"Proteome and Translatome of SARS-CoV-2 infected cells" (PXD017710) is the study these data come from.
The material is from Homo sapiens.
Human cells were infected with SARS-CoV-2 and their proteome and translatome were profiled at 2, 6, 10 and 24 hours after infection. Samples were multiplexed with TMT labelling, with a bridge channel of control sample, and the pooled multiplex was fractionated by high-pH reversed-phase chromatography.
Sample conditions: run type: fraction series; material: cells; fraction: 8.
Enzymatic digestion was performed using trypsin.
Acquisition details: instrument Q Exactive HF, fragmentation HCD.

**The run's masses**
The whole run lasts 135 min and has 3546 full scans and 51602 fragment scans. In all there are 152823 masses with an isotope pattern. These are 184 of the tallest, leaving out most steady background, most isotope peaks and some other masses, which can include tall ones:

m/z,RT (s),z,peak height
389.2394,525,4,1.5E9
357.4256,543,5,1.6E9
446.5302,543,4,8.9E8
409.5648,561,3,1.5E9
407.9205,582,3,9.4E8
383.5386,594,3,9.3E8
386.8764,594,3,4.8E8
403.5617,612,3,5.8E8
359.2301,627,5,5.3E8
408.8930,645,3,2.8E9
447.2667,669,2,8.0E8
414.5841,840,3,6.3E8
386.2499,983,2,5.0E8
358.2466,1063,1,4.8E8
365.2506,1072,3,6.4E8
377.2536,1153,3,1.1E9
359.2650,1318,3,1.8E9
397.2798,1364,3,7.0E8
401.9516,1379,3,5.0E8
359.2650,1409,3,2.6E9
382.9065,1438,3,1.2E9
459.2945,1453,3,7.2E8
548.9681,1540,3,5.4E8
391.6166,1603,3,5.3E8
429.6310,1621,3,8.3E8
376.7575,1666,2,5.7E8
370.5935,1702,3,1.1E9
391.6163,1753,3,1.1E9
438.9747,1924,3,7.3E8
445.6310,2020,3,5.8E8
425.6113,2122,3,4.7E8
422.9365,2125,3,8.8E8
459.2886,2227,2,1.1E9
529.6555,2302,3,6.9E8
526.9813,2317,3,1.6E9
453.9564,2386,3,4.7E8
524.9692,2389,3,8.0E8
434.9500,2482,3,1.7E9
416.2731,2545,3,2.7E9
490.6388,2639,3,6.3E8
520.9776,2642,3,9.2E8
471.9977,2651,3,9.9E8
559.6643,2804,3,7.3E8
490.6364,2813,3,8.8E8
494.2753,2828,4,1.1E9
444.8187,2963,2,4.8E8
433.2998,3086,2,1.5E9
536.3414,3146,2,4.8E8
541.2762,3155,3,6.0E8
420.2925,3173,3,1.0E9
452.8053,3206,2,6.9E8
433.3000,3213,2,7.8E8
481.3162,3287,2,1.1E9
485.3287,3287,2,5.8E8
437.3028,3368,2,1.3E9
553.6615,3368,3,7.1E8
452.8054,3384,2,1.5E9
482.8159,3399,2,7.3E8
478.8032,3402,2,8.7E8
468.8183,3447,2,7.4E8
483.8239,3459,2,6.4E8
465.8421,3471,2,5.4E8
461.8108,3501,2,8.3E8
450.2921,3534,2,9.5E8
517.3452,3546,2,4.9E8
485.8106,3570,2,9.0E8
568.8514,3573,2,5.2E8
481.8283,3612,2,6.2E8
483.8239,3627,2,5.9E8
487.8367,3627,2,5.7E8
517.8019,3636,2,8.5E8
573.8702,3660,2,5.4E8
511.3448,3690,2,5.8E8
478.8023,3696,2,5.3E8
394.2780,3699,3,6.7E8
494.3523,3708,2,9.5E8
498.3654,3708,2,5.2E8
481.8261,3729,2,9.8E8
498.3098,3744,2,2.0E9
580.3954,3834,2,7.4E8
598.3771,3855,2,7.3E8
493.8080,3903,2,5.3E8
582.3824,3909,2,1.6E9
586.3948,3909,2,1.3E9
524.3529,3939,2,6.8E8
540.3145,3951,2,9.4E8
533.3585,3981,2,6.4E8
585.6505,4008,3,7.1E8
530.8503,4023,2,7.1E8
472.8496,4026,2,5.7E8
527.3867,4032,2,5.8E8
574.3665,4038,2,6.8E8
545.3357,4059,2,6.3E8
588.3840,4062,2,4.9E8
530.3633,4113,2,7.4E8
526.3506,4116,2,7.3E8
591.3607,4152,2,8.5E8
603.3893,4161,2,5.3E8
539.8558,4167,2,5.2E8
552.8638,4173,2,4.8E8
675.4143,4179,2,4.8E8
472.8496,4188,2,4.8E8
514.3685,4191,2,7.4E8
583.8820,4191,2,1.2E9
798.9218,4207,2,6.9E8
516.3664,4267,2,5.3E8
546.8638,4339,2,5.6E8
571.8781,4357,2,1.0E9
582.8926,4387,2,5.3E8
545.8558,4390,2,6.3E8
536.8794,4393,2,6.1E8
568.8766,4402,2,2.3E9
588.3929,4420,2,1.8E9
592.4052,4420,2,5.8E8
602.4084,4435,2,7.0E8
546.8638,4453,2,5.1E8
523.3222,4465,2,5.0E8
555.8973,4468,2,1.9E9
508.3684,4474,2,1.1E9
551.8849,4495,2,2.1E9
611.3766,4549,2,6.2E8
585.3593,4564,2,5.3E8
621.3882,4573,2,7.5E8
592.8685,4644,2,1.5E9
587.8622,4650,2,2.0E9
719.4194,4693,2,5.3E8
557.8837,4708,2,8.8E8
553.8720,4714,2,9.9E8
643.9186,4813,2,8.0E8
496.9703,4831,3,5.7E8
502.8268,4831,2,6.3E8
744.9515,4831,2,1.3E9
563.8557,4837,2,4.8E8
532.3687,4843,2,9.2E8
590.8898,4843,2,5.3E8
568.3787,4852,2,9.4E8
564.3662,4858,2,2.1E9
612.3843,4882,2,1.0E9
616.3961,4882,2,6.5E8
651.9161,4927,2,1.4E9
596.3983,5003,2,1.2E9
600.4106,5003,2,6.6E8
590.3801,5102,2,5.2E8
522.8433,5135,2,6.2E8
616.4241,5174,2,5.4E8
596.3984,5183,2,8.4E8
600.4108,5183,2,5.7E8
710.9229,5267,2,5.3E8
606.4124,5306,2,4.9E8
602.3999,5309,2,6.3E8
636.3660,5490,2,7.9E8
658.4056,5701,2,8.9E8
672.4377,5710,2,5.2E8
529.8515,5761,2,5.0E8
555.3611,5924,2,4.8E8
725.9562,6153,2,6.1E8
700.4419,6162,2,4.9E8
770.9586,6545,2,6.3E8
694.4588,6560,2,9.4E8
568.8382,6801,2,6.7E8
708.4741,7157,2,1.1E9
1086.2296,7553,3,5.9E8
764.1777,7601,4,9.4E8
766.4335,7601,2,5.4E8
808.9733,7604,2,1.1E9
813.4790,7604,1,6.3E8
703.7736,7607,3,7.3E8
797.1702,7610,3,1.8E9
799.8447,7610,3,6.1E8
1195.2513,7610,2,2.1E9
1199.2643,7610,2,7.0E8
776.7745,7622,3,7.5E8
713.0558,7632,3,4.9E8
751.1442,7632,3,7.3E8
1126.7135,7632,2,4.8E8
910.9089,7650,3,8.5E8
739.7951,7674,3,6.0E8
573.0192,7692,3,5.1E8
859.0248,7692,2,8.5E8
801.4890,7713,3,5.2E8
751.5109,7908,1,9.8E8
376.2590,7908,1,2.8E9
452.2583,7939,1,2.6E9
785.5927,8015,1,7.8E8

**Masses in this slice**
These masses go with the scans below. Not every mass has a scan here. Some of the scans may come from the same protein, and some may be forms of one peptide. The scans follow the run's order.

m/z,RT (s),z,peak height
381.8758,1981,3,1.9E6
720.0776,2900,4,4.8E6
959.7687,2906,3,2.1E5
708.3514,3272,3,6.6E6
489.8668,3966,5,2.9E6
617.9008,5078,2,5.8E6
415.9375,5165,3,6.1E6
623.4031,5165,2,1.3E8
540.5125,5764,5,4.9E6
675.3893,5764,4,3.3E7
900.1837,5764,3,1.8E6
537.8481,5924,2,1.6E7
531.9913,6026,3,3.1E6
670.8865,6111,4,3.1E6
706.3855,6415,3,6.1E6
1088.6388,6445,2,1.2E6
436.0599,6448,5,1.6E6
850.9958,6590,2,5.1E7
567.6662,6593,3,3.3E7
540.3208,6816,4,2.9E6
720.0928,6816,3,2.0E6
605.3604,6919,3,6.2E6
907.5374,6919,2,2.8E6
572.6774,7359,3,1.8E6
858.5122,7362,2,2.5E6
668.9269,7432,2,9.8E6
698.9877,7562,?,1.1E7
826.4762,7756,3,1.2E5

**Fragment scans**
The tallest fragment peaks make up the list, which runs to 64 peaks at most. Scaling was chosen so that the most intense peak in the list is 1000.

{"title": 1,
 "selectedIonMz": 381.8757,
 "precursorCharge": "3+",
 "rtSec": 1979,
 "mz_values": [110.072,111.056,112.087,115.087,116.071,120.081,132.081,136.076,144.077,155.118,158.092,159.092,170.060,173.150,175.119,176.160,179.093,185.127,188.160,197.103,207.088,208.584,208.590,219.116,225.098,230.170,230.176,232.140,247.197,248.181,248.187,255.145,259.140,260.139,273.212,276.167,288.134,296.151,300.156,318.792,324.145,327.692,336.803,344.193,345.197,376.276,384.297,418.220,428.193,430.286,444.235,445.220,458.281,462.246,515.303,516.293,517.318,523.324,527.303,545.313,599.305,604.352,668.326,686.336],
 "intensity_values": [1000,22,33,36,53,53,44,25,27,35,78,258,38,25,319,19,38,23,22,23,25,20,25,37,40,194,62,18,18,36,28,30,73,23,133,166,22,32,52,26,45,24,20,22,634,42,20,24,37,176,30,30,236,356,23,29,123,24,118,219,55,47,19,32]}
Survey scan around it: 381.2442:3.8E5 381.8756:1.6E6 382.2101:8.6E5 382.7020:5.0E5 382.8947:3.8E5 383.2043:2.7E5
Peak assignments: 110.07: H immonium | 345.20: b1 | 462.25: y3 | 175.12: y1 | 159.09: W immonium | 458.28: b2 | 545.31: b3 | 230.17: whole tag | 430.29: a2 | 276.17: y2 | 517.32: a3 | 527.30: b3-18 | 158.09: y1-17 | 259.14: y2-17 | 599.31: y4 | 300.16: y4^2+ | 324.15: internal HW | 225.10: internal SH | 112.09: R-17 immonium | 686.34: y5 | 296.15: internal HW-28 | 444.24: y3-18 | 445.22: y3-17 | 207.09: internal SH-18 | 197.10: internal SH-28 | 260.14: internal WT-28 | 288.13: internal WT | 668.33: y5-18
Peptide call: [+229.1629]-DLSHWTR (confidence 99%)
From: Beta-1-syntrophin (SNTB1, Q13884)

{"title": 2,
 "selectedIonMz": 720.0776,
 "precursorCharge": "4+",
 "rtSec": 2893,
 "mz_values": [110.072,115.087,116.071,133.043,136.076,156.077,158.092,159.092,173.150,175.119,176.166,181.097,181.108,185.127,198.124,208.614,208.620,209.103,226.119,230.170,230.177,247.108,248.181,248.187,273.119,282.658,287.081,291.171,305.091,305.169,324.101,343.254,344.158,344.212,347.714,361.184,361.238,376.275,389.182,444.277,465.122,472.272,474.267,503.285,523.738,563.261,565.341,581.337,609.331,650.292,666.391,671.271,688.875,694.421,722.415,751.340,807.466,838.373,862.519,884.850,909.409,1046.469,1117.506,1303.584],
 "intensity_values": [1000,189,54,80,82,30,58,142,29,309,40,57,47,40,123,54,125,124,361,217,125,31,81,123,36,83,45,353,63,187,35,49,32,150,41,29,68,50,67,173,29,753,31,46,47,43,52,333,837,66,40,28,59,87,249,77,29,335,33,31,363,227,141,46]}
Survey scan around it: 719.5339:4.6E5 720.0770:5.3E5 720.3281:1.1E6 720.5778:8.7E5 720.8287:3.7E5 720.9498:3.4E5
Peak assignments: 110.07: H immonium | 609.33: b3 | 472.27: b2 | 909.41: y9 | 226.12: internal PQ | 838.37: y8 | 581.34: a3 | 175.12: y1 | 722.42: b4 | 1046.47: y10 | 230.17: whole tag | 305.17: b3^2+ | 444.28: a2 | 344.21: b1 | 159.09: W immonium | 1117.51: y11 | 209.10: internal AH | 198.12: internal PQ-28 | 694.42: a4 | 136.08: Y immonium | 133.04: C(cam) immonium | 751.34: y7 | 389.18: internal PQY | 650.29: y6 | 305.09: internal C[+57.0215]GS | 158.09: y1-17 | 181.10: y3^2+ | 181.11: internal AH-28 | 523.74: y10^2+ | 1303.58: y12 | 287.08: internal C[+57.0215]GS-18 | 563.26: y5 | 273.12: y2-17 | 324.10: internal YC[+57.0215] | 344.16: y3-17 | 474.27: b6^2+ | 361.18: y3 | 465.12: internal C[+57.0215]GSC[+57.0215]
Peptide call: [+229.1629]-NQHIPQYC[+57.0215]GSC[+57.0215]WAHASTSAMADR (confidence 99%)
From: Cathepsin Z (CTSZ, Q9UBR2)

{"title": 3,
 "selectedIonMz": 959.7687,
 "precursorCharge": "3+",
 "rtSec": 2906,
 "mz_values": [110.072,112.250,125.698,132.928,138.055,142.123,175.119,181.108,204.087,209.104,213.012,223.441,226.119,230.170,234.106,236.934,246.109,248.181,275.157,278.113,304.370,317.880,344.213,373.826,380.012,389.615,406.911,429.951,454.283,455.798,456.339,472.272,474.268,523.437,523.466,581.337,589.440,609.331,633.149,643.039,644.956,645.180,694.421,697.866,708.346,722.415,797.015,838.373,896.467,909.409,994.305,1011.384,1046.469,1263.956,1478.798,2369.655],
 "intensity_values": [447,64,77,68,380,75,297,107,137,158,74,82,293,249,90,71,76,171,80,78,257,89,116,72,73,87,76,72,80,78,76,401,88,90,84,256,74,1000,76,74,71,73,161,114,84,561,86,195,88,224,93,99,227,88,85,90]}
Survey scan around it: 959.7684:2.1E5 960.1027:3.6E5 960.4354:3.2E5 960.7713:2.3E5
Same neutral mass as scan 2, in a different charge state and at about the same time. The peaks in common include scan 2's b2, b3, b4, b6^2+, y1, y8, y9 and y10.
Peak assignments: 609.33: b3 | 722.42: b4 | 110.07: H immonium | 472.27: b2 | 175.12: y1 | 226.12: internal PQ | 581.34: a3 | 230.17: whole tag | 1046.47: y10 | 909.41: y9 | 838.37: y8 | 694.42: a4 | 209.10: internal AH | 344.21: b1 | 181.11: internal AH-28 | 474.27: b6^2+
Peptide call: [+229.1629]-NQHIPQYC[+57.0215]GSC[+57.0215]WAHASTSAMADR (confidence 90%)
From: Cathepsin Z (CTSZ, Q9UBR2)

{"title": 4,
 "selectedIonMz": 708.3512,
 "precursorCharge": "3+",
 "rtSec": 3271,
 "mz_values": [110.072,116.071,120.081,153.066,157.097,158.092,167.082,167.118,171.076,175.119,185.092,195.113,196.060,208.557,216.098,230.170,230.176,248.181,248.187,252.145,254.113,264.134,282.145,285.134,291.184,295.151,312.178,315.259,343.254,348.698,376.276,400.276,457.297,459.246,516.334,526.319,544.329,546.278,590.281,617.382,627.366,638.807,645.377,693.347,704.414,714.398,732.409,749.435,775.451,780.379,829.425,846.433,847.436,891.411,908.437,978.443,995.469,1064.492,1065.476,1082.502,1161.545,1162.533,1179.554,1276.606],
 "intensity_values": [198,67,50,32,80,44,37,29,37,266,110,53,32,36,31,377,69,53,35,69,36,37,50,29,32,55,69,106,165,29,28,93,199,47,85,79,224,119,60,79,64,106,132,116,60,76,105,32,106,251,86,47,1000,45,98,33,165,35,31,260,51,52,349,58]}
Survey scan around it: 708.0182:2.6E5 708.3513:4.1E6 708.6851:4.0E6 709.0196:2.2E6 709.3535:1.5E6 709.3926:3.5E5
Peak assignments: 847.44: b7 | 230.17: whole tag | 1179.55: y10 | 175.12: y1 | 1082.50: y9 | 780.38: y6 | 544.33: b4 | 457.30: b3 | 110.07: H immonium | 995.47: y8 | 343.25: b1 | 645.38: b5 | 546.28: y4 | 693.35: y5 | 185.09: internal PS | 315.26: a1 | 638.81: y11^2+ | 732.41: b6 | 908.44: y7 | 400.28: b2 | 829.43: b7-18 | 516.33: a4 | 157.10: internal PS-28 | 526.32: b4-18 | 617.38: a5 | 714.40: b6-18 | 312.18: y2 | 627.37: b5-18 | 590.28: y10^2+ | 704.41: a6 | 1276.61: y11 | 295.15: y2-17 | 195.11: internal PP | 1162.53: y10-17 | 1161.55: y10-18 | 120.08: F immonium | 282.15: internal PPS | 459.25: y3 | 891.41: y7-17 | 158.09: y1-17 | 167.08: internal PS-18 | 264.13: internal PPS-18 | 1064.49: y9-18 | 978.44: y8-17 | 1065.48: y9-17 | 216.10: internal SQ | 167.12: internal PP-28 | 285.13: internal FH
Peptide call: [+229.1629]-LGGSTSDPPSSQSFSFHR (confidence 99%)
From: Beta-1-syntrophin (SNTB1, Q13884)

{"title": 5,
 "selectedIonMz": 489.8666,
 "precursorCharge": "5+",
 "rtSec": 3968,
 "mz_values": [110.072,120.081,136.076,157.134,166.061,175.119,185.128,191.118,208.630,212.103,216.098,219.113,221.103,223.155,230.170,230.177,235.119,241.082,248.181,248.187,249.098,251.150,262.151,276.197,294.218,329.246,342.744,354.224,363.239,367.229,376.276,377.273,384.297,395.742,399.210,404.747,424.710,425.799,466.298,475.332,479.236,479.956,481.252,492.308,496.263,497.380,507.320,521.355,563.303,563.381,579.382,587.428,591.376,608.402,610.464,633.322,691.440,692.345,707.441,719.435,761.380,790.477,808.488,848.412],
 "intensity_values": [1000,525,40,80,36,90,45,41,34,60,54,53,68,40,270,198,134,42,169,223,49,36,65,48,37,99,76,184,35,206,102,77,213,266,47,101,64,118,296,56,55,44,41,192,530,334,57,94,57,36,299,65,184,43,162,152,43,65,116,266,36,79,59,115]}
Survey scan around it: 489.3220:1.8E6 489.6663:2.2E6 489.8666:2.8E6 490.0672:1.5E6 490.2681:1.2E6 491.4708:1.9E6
Peak assignments: 110.07: H immonium | 496.26: y4 | 120.08: F immonium | 579.38: b3 | 466.30: b2 | 230.17: whole tag | 395.74: b5-18^2+ | 367.23: b1 | 354.22: b4^2+ | 633.32: y5 | 235.12: internal HP | 707.44: b4 | 848.41: y7 | 404.75: b5^2+ | 175.12: y1 | 157.13: internal AL-28 | 790.48: b5-18 | 262.15: y2 | 424.71: y7^2+ | 808.49: b5 | 479.24: y4-17 | 216.10: internal SQ | 219.11: internal FA | 399.21: y3 | 185.13: internal AL | 481.25: y8^2+ | 191.12: internal FA-28 | 761.38: y6
Peptide call: [+229.1629]-HVIQTLSQEFALSQHPHSR with an M+1 precursor (confidence 99%)
From: Protein VAC14 homolog (VAC14, Q08AM6)

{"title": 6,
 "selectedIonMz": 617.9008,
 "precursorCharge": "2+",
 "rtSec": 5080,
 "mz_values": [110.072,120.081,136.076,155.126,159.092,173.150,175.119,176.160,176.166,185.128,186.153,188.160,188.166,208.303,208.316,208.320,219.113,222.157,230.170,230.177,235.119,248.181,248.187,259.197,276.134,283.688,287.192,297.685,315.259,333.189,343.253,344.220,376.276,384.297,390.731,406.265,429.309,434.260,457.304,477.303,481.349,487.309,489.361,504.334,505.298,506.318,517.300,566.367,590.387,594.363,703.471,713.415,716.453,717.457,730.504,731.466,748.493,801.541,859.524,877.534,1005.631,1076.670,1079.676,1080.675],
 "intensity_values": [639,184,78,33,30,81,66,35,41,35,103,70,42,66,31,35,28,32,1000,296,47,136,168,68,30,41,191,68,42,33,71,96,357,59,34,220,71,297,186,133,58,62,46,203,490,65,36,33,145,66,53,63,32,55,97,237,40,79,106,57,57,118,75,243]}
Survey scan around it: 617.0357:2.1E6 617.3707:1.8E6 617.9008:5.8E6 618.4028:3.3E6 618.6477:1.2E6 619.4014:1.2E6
Peak assignments: 230.17: whole tag | 505.30: b3 | 376.28: y1 | 434.26: b2 | 731.47: b5 | 406.27: a2 | 504.33: y2 | 287.19: b1 | 120.08: F immonium | 477.30: a3 | 859.52: b6 | 730.50: y4 | 801.54: y5 | 259.20: a1 | 487.31: y2-17 | 703.47: a5
Peptide call: [+229.1629]-GFALLQK[+229.1629] (confidence 90%)
From: G patch domain-containing protein 11 (GPATCH11, Q8N954)

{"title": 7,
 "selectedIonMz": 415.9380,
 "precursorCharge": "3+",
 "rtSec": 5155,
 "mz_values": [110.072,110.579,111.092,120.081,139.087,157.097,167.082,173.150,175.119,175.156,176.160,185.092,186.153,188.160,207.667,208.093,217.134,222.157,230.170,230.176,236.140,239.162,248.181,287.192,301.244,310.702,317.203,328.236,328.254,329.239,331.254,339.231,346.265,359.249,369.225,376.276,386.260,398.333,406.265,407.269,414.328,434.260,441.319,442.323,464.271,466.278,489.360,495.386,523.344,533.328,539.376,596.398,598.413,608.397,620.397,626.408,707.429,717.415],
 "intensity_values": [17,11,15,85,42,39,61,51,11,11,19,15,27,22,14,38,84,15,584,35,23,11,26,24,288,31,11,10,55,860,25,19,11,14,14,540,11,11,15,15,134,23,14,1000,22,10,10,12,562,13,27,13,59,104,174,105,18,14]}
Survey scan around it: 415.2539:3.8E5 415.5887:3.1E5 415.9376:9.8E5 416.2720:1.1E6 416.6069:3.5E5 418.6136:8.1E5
Peak assignments: 442.32: b2 | 329.24: b1 | 230.17: whole tag | 523.34: y2 | 376.28: y1 | 301.24: a1 | 620.40: y3 | 414.33: a2 | 626.41: b4 | 608.40: b4-18 | 120.08: F immonium | 167.08: internal PS-18 | 598.41: a4 | 157.10: internal PS-28 | 310.70: y3^2+ | 539.38: b3 | 707.43: y4 | 185.09: internal PS | 359.25: y1-17
Peptide call: [+229.1629]-VIPSPFK[+229.1629] (confidence 95%)
From: Serine hydroxymethyltransferase, mitochondrial (SHMT2, P34897)

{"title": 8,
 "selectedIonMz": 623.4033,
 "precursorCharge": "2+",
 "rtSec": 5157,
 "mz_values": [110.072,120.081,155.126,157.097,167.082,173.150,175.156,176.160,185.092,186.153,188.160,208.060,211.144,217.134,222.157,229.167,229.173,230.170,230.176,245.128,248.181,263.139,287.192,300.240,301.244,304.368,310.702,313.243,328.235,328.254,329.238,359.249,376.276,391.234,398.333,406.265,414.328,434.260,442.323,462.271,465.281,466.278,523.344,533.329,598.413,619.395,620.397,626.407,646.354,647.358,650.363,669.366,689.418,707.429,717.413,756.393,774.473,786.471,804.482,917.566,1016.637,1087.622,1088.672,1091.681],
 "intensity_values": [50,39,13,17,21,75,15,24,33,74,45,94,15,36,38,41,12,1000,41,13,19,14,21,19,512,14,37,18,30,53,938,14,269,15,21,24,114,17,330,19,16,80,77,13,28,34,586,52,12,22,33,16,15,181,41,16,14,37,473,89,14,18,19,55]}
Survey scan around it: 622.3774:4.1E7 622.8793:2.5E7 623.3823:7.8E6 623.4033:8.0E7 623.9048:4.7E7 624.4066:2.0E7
The same neutral mass as scan 7, in a different charge state and at about the same time. Shared peaks include that scan's b1, b2, b4, y1, y2, y3 and y4.
Peak assignments: 230.17: whole tag | 329.24: b1 | 620.40: y3 | 301.24: a1 | 804.48: y5 | 442.32: b2 | 376.28: y1 | 707.43: y4 | 414.33: a2 | 917.57: y6 | 523.34: y2 | 626.41: b4 | 120.08: F immonium | 786.47: y5-18 | 217.13: internal PF-28 | 185.09: internal PS | 598.41: a4 | 167.08: internal PS-18 | 157.10: internal PS-28 | 689.42: y4-18 | 211.14: internal IP | 359.25: y1-17 | 245.13: internal PF
Peptide call: [+229.1629]-VIPSPFK[+229.1629] (confidence 99%)
From: Serine hydroxymethyltransferase, mitochondrial (SHMT2, P34897)

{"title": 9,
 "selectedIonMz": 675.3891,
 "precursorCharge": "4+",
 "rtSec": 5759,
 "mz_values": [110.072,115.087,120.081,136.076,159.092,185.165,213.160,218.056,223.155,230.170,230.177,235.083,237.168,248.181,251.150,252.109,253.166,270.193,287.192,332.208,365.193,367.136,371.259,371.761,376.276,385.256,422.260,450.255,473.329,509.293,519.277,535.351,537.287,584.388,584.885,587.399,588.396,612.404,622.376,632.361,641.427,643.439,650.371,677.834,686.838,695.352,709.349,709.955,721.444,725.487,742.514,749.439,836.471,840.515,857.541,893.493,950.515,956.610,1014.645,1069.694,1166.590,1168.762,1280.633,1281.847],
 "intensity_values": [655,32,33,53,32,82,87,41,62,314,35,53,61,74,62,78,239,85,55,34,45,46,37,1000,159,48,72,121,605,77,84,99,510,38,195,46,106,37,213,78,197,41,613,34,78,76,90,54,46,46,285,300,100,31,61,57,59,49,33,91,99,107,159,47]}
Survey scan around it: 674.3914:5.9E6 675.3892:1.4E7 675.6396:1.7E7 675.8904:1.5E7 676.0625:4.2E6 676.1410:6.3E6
Peak assignments: 371.76: y4^2+ | 110.07: H immonium | 650.37: b4 | 473.33: y2 | 537.29: b3 | 230.17: whole tag | 749.44: b5 | 742.51: y4 | 622.38: a4 | 641.43: y9^2+ | 584.89: y8^2+ | 376.28: y1 | 1280.63: b11 | 450.26: b2 | 1168.76: y8 | 836.47: b6 | 535.35: y7^2+ | 1166.59: b10 | 1069.69: y7 | 709.35: b12^2+ | 213.16: internal LV | 270.19: internal LR | 519.28: b3-18 | 185.17: internal LV-28 | 252.11: internal NH | 632.36: b4-18 | 509.29: a3 | 422.26: a2 | 223.16: internal HL-28 | 251.15: internal HL | 237.17: y2^2+ | 857.54: y5 | 950.52: b8 | 893.49: b7 | 287.19: b1 | 709.96: y10^2+ | 136.08: Y immonium | 956.61: y6 | 1281.85: y9 | 367.14: internal DNH | 721.44: a5 | 725.49: y4-17 | 365.19: internal NHL | 612.40: y3-17 | 840.52: y5-17
Peptide call: [+229.1629]-GYSLVSGGTDNHLVLVDLRPK[+229.1629] (confidence 99%)
From: Serine hydroxymethyltransferase, mitochondrial (SHMT2, P34897)

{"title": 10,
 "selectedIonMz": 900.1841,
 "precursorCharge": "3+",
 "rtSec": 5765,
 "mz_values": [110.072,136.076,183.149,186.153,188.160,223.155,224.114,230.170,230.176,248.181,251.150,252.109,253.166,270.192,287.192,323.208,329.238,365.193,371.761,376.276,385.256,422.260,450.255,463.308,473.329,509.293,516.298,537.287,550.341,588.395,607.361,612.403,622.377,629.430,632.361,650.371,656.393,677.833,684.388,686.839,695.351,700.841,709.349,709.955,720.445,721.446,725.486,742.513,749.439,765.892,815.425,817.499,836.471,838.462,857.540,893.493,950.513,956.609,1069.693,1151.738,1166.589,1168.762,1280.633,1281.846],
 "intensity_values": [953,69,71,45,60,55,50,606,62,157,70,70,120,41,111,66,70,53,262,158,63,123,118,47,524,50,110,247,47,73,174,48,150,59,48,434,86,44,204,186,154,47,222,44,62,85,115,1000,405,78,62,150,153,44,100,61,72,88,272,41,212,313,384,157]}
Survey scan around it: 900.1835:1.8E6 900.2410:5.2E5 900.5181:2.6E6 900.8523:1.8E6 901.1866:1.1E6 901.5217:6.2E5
Same neutral mass as scan 9, in a different charge state and at about the same time. The peaks in common include that scan's y4, y4^2+, y5, y6, y7, y8, y9 and y10^2+.
Peak assignments: 742.51: y4 | 110.07: H immonium | 230.17: whole tag | 473.33: y2 | 650.37: b4 | 749.44: b5 | 1280.63: b11 | 1168.76: y8 | 1069.69: y7 | 371.76: y4^2+ | 537.29: b3 | 709.35: b12^2+ | 1166.59: b10 | 376.28: y1 | 1281.85: y9 | 836.47: b6 | 622.38: a4 | 422.26: a2 | 450.26: b2 | 725.49: y4-17 | 287.19: b1 | 857.54: y5 | 956.61: y6 | 721.45: a5 | 765.89: b13^2+ | 950.51: b8 | 251.15: internal HL | 252.11: internal NH | 136.08: Y immonium | 815.43: b14^2+ | 893.49: b7 | 629.43: y3 | 223.16: internal HL-28 | 365.19: internal NHL | 224.11: internal NH-28 | 509.29: a3 | 612.40: y3-17 | 632.36: b4-18 | 700.84: b12-17^2+ | 709.96: y10^2+ | 1151.74: y8-17 | 270.19: internal LR
Peptide call: [+229.1629]-GYSLVSGGTDNHLVLVDLRPK[+229.1629] (confidence 99%)
From: Serine hydroxymethyltransferase, mitochondrial (SHMT2, P34897)

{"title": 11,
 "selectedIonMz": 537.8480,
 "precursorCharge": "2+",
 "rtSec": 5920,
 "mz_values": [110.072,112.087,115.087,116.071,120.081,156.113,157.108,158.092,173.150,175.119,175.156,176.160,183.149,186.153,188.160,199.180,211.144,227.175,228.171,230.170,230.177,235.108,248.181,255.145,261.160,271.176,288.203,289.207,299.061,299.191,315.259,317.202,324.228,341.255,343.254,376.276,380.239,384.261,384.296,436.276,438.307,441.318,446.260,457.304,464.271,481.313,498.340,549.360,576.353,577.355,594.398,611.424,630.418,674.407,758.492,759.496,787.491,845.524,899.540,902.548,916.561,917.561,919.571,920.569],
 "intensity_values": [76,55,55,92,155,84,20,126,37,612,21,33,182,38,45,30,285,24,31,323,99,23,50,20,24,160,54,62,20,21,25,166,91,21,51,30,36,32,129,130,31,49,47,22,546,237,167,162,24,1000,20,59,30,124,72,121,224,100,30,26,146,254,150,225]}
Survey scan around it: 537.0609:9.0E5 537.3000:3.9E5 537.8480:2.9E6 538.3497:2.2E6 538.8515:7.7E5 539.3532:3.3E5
Peak assignments: 577.36: b3 | 175.12: y1 | 464.27: b2 | 230.17: whole tag | 211.14: internal IP | 481.31: y4-17 | 787.49: b5 | 183.15: internal IP-28 | 498.34: y4 | 317.20: b1 | 549.36: a3 | 271.18: y2-17 | 120.08: F immonium | 436.28: a2 | 158.09: y1-17 | 674.41: b4 | 759.50: a5 | 324.23: internal IPL | 758.49: y6 | 289.21: a1 | 611.42: y5 | 112.09: R-17 immonium | 288.20: y2 | 446.26: b2-18 | 384.26: y3-17 | 199.18: internal LL-28 | 261.16: internal FI | 227.18: internal LL | 157.11: y1-18 | 594.40: y5-17
Peptide call: [+229.1629]-SFIPLLR (confidence 50%); or [+229.1629]-SFLPLIR (confidence 30%); or [+229.1629]-SFLPILR (confidence 15%)
These differ only by I and L, which have the same mass.
From: Protein VAC14 homolog (VAC14, Q08AM6) (or a close relative)

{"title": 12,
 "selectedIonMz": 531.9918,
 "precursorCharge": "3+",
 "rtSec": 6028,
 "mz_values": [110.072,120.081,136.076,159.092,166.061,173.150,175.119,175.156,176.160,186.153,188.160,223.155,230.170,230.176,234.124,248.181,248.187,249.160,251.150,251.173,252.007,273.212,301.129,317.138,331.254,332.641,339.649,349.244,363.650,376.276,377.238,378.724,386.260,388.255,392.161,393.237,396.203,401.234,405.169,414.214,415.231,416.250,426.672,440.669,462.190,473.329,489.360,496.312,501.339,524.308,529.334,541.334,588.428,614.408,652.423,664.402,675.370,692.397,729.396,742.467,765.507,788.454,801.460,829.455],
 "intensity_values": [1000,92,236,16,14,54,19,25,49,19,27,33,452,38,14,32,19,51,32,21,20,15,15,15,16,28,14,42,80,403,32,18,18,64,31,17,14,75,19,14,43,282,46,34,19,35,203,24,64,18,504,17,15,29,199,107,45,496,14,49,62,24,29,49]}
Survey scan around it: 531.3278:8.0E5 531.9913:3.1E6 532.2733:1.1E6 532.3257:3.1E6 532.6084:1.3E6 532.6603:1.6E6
Peak assignments: 110.07: H immonium | 529.33: b2 | 692.40: b3 | 230.17: whole tag | 376.28: y1 | 416.25: b1 | 136.08: Y immonium | 489.36: y2 | 652.42: y3 | 664.40: a3 | 501.34: a2 | 388.26: a1 | 765.51: y4 | 829.46: b4 | 415.23: b4^2+ | 223.16: internal HL-28 | 251.15: internal HL | 801.46: a4 | 159.09: W immonium | 301.13: internal YH | 414.21: internal LYH
Peptide call: [+229.1629]-WLYHLYIK[+229.1629] (confidence 99%)
From: Protein VAC14 homolog (VAC14, Q08AM6)

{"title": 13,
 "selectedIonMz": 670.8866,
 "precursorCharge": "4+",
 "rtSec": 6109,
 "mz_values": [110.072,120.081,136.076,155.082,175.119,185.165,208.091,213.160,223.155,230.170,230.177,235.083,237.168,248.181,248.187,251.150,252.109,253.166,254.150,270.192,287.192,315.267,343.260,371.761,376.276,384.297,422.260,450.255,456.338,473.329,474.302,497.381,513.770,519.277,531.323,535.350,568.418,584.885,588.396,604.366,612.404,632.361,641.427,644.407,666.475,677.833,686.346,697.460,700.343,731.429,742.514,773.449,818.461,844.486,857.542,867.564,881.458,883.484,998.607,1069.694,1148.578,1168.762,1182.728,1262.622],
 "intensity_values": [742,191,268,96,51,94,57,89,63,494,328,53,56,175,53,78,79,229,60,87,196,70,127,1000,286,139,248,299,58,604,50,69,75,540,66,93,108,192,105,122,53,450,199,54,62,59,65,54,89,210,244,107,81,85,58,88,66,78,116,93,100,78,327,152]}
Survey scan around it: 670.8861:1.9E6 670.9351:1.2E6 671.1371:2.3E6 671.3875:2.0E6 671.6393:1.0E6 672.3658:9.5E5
Against scan 9, the neutral mass is about 18.01 Da lighter. The peaks in common include scan 9's y4, y4^2+, y5, y7, y7^2+, y8, y8^2+ and y9^2+. Shifted by that mass: scan 9's b3 to 519.28, b4 to 632.36, b5 to 731.43, b6 to 818.46, b10 to 1148.58.
Peak assignments: 371.76: y4^2+ | 110.07: H immonium | 473.33: y2 | 519.28: b3 | 230.17: whole tag | 632.36: b4 | 450.26: b2 | 376.28: y1 | 136.08: Y immonium | 422.26: a2 | 742.51: y4 | 731.43: b5 | 641.43: y9^2+ | 287.19: b1 | 584.89: y8^2+ | 1262.62: b11 | 604.37: a4 | 1148.58: b10 | 185.17: internal LV-28 | 535.35: y7^2+ | 1069.69: y7 | 700.34: b12^2+ | 213.16: internal LV | 270.19: internal LR | 818.46: b6 | 252.11: internal NH | 251.15: internal HL | 1168.76: y8 | 223.16: internal HL-28 | 857.54: y5 | 237.17: y2^2+ | 612.40: y3-17
Peptide call: [+229.1629]-GYS[-18.0106]LVSGGTDNHLVLVDLRPK[+229.1629] (confidence 90%)
From: Serine hydroxymethyltransferase, mitochondrial (SHMT2, P34897)

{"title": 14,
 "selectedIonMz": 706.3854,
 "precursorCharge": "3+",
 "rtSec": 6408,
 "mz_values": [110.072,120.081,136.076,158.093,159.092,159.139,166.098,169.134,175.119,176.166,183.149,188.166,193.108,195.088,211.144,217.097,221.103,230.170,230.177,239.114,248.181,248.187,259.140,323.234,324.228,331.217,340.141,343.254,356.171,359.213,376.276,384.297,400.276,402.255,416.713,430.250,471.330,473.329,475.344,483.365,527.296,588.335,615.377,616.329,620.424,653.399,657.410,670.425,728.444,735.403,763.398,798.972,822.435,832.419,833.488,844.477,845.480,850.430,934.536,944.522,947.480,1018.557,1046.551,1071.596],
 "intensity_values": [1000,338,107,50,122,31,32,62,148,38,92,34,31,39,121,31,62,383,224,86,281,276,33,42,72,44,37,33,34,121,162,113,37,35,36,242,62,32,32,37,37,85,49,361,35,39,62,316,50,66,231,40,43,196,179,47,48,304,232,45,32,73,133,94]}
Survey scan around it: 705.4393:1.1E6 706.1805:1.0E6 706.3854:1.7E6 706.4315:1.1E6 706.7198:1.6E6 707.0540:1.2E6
Peak assignments: 110.07: H immonium | 230.17: whole tag | 616.33: b3 | 120.08: F immonium | 670.43: y6 | 850.43: b5 | 430.25: b2 | 934.54: y8 | 763.40: b4 | 832.42: b5-18 | 833.49: y7 | 175.12: y1 | 1046.55: b7 | 159.09: W immonium | 359.21: b1 | 211.14: internal PL | 136.08: Y immonium | 1071.60: y9 | 183.15: internal PL-28 | 239.11: internal HT | 588.34: a3 | 1018.56: a7 | 324.23: internal PLL | 735.40: a4 | 221.10: internal HT-18 | 158.09: y1-17 | 331.22: a1 | 822.44: a5 | 653.40: y6-17 | 527.30: y9-18^2+ | 402.26: a2 | 259.14: y2-17 | 947.48: b6
Peptide call: [+229.1629]-EAWFSPVHTYPLLATR (confidence 99%)
From: Beta-1-syntrophin (SNTB1, Q13884)

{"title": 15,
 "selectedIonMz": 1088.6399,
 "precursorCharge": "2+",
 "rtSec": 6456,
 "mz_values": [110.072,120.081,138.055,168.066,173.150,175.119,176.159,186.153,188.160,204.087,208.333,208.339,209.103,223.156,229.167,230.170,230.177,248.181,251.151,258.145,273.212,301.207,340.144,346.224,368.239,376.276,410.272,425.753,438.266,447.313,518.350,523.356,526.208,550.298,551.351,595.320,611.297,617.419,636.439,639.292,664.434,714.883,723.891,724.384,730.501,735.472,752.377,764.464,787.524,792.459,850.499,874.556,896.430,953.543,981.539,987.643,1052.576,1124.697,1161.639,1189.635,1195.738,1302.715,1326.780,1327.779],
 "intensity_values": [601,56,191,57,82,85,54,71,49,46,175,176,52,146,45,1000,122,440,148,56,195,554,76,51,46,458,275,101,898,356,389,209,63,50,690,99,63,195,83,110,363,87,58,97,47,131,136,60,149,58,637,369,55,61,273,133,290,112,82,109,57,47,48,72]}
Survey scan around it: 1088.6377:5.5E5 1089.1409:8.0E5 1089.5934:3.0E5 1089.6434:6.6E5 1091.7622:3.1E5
Peak assignments: 230.17: whole tag | 438.27: b2 | 551.35: b3 | 850.50: b6 | 110.07: H immonium | 301.21: b1 | 376.28: y1 | 518.35: y3 | 874.56: y7 | 664.43: b4 | 447.31: y2 | 1052.58: b8 | 410.27: a2 | 981.54: b7 | 523.36: a3 | 617.42: y4 | 273.21: a1 | 787.52: y6 | 251.15: internal HL | 223.16: internal HL-28 | 987.64: y8 | 735.47: b5 | 1124.70: y9 | 1189.64: b9 | 595.32: b9^2+ | 714.88: b12-18^2+ | 636.44: a4 | 1161.64: a9 | 340.14: internal MAH | 1327.78: y11 M+1 | 953.54: a7 | 723.89: b12^2+ | 1195.74: y10 | 258.15: internal ISG | 209.10: internal AH | 1326.78: y11 | 1302.72: b10 | 730.50: y5
Peptide call: [+229.1629]-AHLLADMAHISGLVAAK[+229.1629] (confidence 99%)
From: Serine hydroxymethyltransferase, mitochondrial (SHMT2, P34897)

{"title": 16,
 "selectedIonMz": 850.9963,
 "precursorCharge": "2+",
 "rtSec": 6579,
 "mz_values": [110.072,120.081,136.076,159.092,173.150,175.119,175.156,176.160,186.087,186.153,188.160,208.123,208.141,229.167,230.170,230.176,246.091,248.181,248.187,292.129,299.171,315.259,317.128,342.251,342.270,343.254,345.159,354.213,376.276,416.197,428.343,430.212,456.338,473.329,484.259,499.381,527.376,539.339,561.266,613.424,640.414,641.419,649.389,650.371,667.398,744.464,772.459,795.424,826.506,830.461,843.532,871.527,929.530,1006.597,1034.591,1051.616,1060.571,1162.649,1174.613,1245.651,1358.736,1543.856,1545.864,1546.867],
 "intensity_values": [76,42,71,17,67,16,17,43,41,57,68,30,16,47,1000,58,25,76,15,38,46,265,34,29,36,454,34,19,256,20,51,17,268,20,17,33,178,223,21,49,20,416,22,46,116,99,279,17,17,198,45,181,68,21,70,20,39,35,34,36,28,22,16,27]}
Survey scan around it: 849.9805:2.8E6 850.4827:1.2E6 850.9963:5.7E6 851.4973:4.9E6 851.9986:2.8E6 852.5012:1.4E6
Peak assignments: 230.17: whole tag | 343.25: b1 | 641.42: b4 | 772.46: b5 | 456.34: b2 | 315.26: a1 | 376.28: y1 | 539.34: y2 | 830.46: y4 | 871.53: b6 | 527.38: b3 | 667.40: y3 | 744.46: a5 | 136.08: Y immonium | 1034.59: b7 | 929.53: y5 | 428.34: a2 | 613.42: a4 | 299.17: internal LAN | 650.37: y3-17 | 843.53: a6 | 186.09: internal AN | 1060.57: y6 | 292.13: internal YQ | 1245.65: y8 | 1162.65: b8 | 317.13: internal ANM | 1174.61: y7 | 345.16: internal NMV | 499.38: a3 | 1358.74: y9 | 246.09: internal NM | 649.39: y3-18 | 1006.60: a7 | 416.20: internal ANMV | 430.21: internal LANM
Peptide call: [+229.1629]-LLANMVYQYK[+229.1629] (confidence 99%)
From: Proteasome subunit beta type-5 (PSMB5, P28074)

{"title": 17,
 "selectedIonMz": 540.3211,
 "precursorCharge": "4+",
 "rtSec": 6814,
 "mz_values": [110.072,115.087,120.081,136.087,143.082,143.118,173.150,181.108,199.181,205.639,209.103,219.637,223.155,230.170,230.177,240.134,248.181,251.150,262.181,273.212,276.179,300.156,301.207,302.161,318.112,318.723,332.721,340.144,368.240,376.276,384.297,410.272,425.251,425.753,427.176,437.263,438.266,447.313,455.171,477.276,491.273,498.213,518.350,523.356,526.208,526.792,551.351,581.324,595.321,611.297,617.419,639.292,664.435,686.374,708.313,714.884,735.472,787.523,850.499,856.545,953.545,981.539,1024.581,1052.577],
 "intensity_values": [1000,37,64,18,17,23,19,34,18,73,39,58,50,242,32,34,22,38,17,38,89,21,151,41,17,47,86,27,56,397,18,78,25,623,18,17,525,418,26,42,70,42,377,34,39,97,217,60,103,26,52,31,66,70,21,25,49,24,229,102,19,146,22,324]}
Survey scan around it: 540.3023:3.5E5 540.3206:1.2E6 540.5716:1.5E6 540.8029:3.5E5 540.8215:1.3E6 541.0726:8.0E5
Relative to scan 15, this peptide measures about 18.01 Da lighter. The peaks in common include that scan's b7, b8, b9^2+, y1, y2, y3, y4 and y6. Moved by the same mass, divided by the ion's charge: that scan's b12^2+ to 714.88, y7 to 856.55.
Peak assignments: 110.07: H immonium | 425.75: b6^2+ | 438.27: b2 | 447.31: y2 | 376.28: y1 | 518.35: y3 | 1052.58: b8 | 230.17: whole tag | 850.50: b6 | 551.35: b3 | 301.21: b1 | 981.54: b7 | 595.32: b9^2+ | 856.55: y7 | 526.79: b8^2+ | 276.18: b3^2+ | 332.72: b4^2+ | 410.27: a2 | 686.37: b11^2+ | 491.27: b7^2+ | 664.44: b4 | 219.64: b2^2+ | 368.24: b5^2+ | 617.42: y4 | 223.16: internal HL-28 | 735.47: b5 | 209.10: internal AH | 273.21: a1 | 251.15: internal HL | 115.09: internal AA-28 | 181.11: internal AH-28 | 523.36: a3 | 240.13: internal IS[-18.0106]G | 340.14: internal MAH | 455.17: internal DMAH | 714.88: b12^2+ | 787.52: y6 | 1024.58: a8 | 300.16: internal LAD | 953.55: a7 | 143.08: internal AA | 318.11: internal ADM
Peptide call: [+229.1629]-AHLLADMAHIS[-18.0106]GLVAAK[+229.1629] (confidence 90%)
From: Serine hydroxymethyltransferase, mitochondrial (SHMT2, P34897)

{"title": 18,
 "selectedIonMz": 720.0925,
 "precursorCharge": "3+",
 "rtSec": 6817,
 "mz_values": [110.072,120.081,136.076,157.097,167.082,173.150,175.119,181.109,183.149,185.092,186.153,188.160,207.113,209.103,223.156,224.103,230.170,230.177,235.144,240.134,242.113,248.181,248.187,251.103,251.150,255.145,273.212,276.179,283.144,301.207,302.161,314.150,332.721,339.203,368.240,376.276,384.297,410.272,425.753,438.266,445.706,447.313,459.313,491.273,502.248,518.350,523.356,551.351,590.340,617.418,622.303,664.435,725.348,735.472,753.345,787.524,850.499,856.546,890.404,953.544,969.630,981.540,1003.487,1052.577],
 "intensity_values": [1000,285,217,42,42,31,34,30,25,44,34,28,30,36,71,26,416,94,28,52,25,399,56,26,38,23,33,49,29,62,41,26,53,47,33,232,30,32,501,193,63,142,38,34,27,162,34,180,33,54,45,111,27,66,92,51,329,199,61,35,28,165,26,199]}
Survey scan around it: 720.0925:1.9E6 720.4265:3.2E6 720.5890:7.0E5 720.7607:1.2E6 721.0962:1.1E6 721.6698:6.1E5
Same neutral mass as scan 17, at another charge and at about the same time. Shared peaks include that scan's b7^2+, b8, y1, y2, y3, y4, y6 and y7.
Peak assignments: 110.07: H immonium | 425.75: b6^2+ | 230.17: whole tag | 850.50: b6 | 376.28: y1 | 1052.58: b8 | 856.55: y7 | 438.27: b2 | 551.35: b3 | 981.54: b7 | 518.35: y3 | 447.31: y2 | 664.44: b4 | 223.16: internal HL-28 | 735.47: b5 | 301.21: b1 | 617.42: y4 | 332.72: b4^2+ | 240.13: internal IS[-18.0106]G | 787.52: y6 | 276.18: b3^2+ | 339.20: internal S[-18.0106]GLV | 251.15: internal HL | 209.10: internal AH | 953.54: a7 | 523.36: a3 | 491.27: b7^2+ | 273.21: a1 | 368.24: b5^2+ | 410.27: a2 | 181.11: internal AH-28 | 969.63: y8
Peptide call: [+229.1629]-AHLLADMAHIS[-18.0106]GLVAAK[+229.1629] (confidence 90%)
From: Serine hydroxymethyltransferase, mitochondrial (SHMT2, P34897)

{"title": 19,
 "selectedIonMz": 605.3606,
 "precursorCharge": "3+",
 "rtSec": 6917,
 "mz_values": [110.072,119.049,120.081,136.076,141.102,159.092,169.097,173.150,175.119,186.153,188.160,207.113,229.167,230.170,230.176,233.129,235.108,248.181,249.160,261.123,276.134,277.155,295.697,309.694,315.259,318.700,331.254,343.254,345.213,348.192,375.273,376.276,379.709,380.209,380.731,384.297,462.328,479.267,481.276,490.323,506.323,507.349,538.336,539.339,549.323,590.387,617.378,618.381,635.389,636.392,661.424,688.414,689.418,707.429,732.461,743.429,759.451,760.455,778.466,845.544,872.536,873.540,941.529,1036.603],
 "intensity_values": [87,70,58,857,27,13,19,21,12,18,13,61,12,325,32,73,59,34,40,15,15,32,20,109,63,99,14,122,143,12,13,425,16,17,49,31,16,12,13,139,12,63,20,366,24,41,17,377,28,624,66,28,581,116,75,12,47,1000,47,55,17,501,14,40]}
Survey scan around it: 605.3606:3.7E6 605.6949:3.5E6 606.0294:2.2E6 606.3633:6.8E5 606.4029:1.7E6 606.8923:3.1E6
Peak assignments: 760.46: b5 | 136.08: Y immonium | 636.39: y3 | 689.42: b4 | 873.54: b6 | 376.28: y1 | 618.38: b3 | 539.34: y2 | 230.17: whole tag | 490.32: b2 | 343.25: b1 | 707.43: y4 | 318.70: y3^2+ | 732.46: a5 | 233.13: internal PY-28 | 661.42: a4 | 315.26: a1 | 207.11: internal YA-28 | 235.11: internal YA | 120.08: F immonium | 845.54: a6 | 778.47: y5 | 590.39: a3 | 249.16: internal LY-28 | 1036.60: b7 | 277.16: internal LY | 141.10: internal AP-28 | 169.10: internal AP | 462.33: a2 | 261.12: internal PY | 276.13: internal FQ | 941.53: y6 | 743.43: b5-17 | 348.19: internal ALY
Peptide call: [+229.1629]-IFQAALYAAPYK[+229.1629] (confidence 99%)
From: Glycolipid transfer protein (GLTP, Q9NZD2)

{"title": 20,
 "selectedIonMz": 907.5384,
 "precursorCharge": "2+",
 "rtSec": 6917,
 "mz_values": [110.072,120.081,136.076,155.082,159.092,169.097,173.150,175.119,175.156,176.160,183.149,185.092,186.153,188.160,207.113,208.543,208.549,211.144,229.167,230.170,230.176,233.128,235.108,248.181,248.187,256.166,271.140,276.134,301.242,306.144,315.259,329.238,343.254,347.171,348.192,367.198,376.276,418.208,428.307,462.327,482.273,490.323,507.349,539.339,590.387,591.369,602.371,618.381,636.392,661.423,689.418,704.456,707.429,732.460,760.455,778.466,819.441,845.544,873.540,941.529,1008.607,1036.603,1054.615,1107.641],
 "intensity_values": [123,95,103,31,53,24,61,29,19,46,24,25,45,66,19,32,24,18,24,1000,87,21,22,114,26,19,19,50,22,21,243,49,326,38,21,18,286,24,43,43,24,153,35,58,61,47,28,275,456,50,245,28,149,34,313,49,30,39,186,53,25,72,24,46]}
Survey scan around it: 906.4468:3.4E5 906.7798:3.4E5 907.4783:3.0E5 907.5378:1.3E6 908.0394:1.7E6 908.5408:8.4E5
Same neutral mass as scan 19, at another charge and at about the same time. The peaks in common include that scan's b6, b7, y1, y2, y3, y4, y5 and y6.
Peak assignments: 230.17: whole tag | 636.39: y3 | 343.25: b1 | 760.46: b5 | 376.28: y1 | 618.38: b3 | 689.42: b4 | 315.26: a1 | 873.54: b6 | 490.32: b2 | 707.43: y4 | 136.08: Y immonium | 120.08: F immonium | 1036.60: b7 | 590.39: a3 | 539.34: y2 | 941.53: y6 | 661.42: a4 | 276.13: internal FQ | 778.47: y5 | 1107.64: b8 | 462.33: a2 | 845.54: a6 | 347.17: internal FQA | 732.46: a5 | 1008.61: a7 | 418.21: internal FQAA | 169.10: internal AP | 1054.62: y7 | 235.11: internal YA | 348.19: internal ALY | 306.14: internal YAA | 256.17: internal AAL | 207.11: internal YA-28 | 271.14: internal QAA
Peptide call: [+229.1629]-IFQAALYAAPYK[+229.1629] (confidence 99%)
From: Glycolipid transfer protein (GLTP, Q9NZD2)

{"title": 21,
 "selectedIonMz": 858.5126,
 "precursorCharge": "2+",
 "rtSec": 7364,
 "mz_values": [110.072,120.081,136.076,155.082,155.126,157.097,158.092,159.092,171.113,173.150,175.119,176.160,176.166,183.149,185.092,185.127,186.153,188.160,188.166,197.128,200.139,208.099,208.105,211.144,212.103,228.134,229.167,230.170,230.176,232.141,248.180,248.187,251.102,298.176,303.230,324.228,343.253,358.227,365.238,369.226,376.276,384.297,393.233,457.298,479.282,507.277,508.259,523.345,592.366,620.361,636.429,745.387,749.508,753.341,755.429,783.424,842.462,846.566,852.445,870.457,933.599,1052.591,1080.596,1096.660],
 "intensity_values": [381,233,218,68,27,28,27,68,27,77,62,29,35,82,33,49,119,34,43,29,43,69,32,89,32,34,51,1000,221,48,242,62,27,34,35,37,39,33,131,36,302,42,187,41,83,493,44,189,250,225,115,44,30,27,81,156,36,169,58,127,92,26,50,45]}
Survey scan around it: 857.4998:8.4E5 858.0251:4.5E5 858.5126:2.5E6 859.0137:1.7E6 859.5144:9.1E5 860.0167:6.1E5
Peak assignments: 230.17: whole tag | 507.28: b2 | 376.28: y1 | 592.37: a3 | 120.08: F immonium | 620.36: b3 | 136.08: Y immonium | 523.35: y2 | 393.23: b1 | 846.57: y5 | 783.42: b4 | 365.24: a1 | 870.46: b5 | 636.43: y3 | 933.60: y6 | 211.14: internal PL | 479.28: a2 | 183.15: internal PL-28 | 755.43: a4 | 852.45: b5-18 | 1080.60: b7 | 1096.66: y7 | 200.14: internal NI-28 | 324.23: internal PLL | 842.46: a5 | 228.13: internal NI | 298.18: internal SPL | 185.09: internal SP | 749.51: y4 | 157.10: internal SP-28 | 251.10: internal YS
Peptide call: [+229.1629]-YNIYSPLLFK[+229.1629] (confidence 99%)
From: Elongator complex protein 4 (ELP4, Q96EB1)

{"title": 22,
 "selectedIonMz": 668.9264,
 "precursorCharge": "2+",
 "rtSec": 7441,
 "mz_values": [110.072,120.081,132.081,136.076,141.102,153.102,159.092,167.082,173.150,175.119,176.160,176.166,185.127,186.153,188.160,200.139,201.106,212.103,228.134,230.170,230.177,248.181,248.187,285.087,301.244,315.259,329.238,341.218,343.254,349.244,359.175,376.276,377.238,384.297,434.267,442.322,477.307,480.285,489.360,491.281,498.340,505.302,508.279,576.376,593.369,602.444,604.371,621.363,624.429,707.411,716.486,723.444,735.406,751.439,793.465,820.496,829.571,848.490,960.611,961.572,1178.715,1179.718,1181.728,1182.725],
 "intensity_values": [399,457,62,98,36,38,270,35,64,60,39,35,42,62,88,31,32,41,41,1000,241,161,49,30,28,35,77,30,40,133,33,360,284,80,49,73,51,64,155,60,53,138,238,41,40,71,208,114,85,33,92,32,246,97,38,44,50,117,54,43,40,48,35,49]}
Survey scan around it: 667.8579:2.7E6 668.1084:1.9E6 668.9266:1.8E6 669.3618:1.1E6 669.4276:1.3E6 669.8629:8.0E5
Peak assignments: 230.17: whole tag | 120.08: F immonium | 376.28: y1 | 377.24: b1 | 735.41: b4 | 508.28: b2 | 489.36: y2 | 349.24: a1 | 848.49: b5 | 621.36: b3 | 716.49: y4 | 602.44: y3 | 480.29: a2 | 960.61: y6 | 829.57: y5 | 820.50: a5 | 961.57: b6 | 593.37: a3 | 707.41: a4 | 359.18: internal MIN | 341.22: internal INL
Peptide call: [+229.1629]-FMINLLK[+229.1629] (confidence 99%)
From: Protein VAC14 homolog (VAC14, Q08AM6)

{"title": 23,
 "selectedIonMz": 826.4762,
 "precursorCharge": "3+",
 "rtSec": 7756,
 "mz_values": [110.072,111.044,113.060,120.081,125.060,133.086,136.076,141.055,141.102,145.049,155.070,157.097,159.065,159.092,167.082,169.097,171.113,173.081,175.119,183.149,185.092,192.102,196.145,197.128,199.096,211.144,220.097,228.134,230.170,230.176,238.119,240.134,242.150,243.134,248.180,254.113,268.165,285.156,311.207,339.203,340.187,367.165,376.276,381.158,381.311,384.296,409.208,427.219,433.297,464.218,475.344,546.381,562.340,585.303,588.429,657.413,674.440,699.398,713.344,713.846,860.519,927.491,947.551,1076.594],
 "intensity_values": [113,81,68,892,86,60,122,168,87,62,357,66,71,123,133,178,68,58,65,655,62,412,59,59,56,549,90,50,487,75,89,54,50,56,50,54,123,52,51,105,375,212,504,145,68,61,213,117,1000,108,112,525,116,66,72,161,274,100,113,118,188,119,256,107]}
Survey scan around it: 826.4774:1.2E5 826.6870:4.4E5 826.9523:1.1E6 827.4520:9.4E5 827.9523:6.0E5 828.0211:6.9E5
Peak assignments: none made
Peptide call: not identified

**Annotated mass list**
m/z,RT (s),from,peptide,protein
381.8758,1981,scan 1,[+229.1629]-DLSHWTR,SNTB1
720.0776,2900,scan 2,[+229.1629]-NQHIPQYC[+57.0215]GSC[+57.0215]WAHASTSAMADR,CTSZ
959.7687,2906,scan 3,[+229.1629]-NQHIPQYC[+57.0215]GSC[+57.0215]WAHASTSAMADR,CTSZ
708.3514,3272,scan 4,[+229.1629]-LGGSTSDPPSSQSFSFHR,SNTB1
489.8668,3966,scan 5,[+229.1629]-HVIQTLSQEFALSQHPHSR with an M+1 precursor,VAC14
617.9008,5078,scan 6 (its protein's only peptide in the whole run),[+229.1629]-GFALLQK[+229.1629],GPATCH11 (rests on one peptide)
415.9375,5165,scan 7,[+229.1629]-VIPSPFK[+229.1629],SHMT2
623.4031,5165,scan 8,[+229.1629]-VIPSPFK[+229.1629],SHMT2
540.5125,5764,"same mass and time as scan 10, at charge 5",[+229.1629]-GYSLVSGGTDNHLVLVDLRPK[+229.1629],SHMT2
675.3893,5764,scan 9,[+229.1629]-GYSLVSGGTDNHLVLVDLRPK[+229.1629],SHMT2
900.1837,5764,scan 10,[+229.1629]-GYSLVSGGTDNHLVLVDLRPK[+229.1629],SHMT2
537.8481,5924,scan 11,[+229.1629]-SFIPLLR (I or L uncertain),VAC14 (or a close relative)
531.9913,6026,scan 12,[+229.1629]-WLYHLYIK[+229.1629],VAC14
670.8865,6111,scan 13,[+229.1629]-GYS[-18.0106]LVSGGTDNHLVLVDLRPK[+229.1629],SHMT2
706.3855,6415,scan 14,[+229.1629]-EAWFSPVHTYPLLATR,SNTB1
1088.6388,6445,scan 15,[+229.1629]-AHLLADMAHISGLVAAK[+229.1629],SHMT2
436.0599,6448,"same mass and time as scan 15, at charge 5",[+229.1629]-AHLLADMAHISGLVAAK[+229.1629],SHMT2
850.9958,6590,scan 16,[+229.1629]-LLANMVYQYK[+229.1629],PSMB5
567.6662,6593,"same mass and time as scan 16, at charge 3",[+229.1629]-LLANMVYQYK[+229.1629],PSMB5
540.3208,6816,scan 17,[+229.1629]-AHLLADMAHIS[-18.0106]GLVAAK[+229.1629],SHMT2
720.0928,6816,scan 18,[+229.1629]-AHLLADMAHIS[-18.0106]GLVAAK[+229.1629],SHMT2
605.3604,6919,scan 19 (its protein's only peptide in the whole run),[+229.1629]-IFQAALYAAPYK[+229.1629],GLTP (rests on one peptide)
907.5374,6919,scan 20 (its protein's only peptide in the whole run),[+229.1629]-IFQAALYAAPYK[+229.1629],GLTP (rests on one peptide)
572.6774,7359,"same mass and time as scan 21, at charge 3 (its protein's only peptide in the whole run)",[+229.1629]-YNIYSPLLFK[+229.1629],ELP4 (rests on one peptide)
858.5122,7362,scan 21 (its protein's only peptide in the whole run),[+229.1629]-YNIYSPLLFK[+229.1629],ELP4 (rests on one peptide)
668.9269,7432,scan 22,[+229.1629]-FMINLLK[+229.1629],VAC14
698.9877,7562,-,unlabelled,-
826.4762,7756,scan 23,unlabelled,-

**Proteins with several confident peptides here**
- Scans 1, 4 and 14: 3 peptides of Beta-1-syntrophin (SNTB1, Q13884). These scans cover residues 222-239, 364-379 and 420-426 of its 538 residues.
- Scans 5, 11, 12 and 22: 4 peptides of Protein VAC14 homolog (VAC14, Q08AM6). These scans cover residues 51-69, 175-181, 424-431 and 530-536 of its 782 residues. 1 of the peptides could also come from a close relative.
- Scans 7, 8, 9, 10, 13, 15, 17 and 18: 3 peptides of Serine hydroxymethyltransferase, mitochondrial (SHMT2, P34897). These scans cover residues 246-269 and 369-389 of its 504 residues.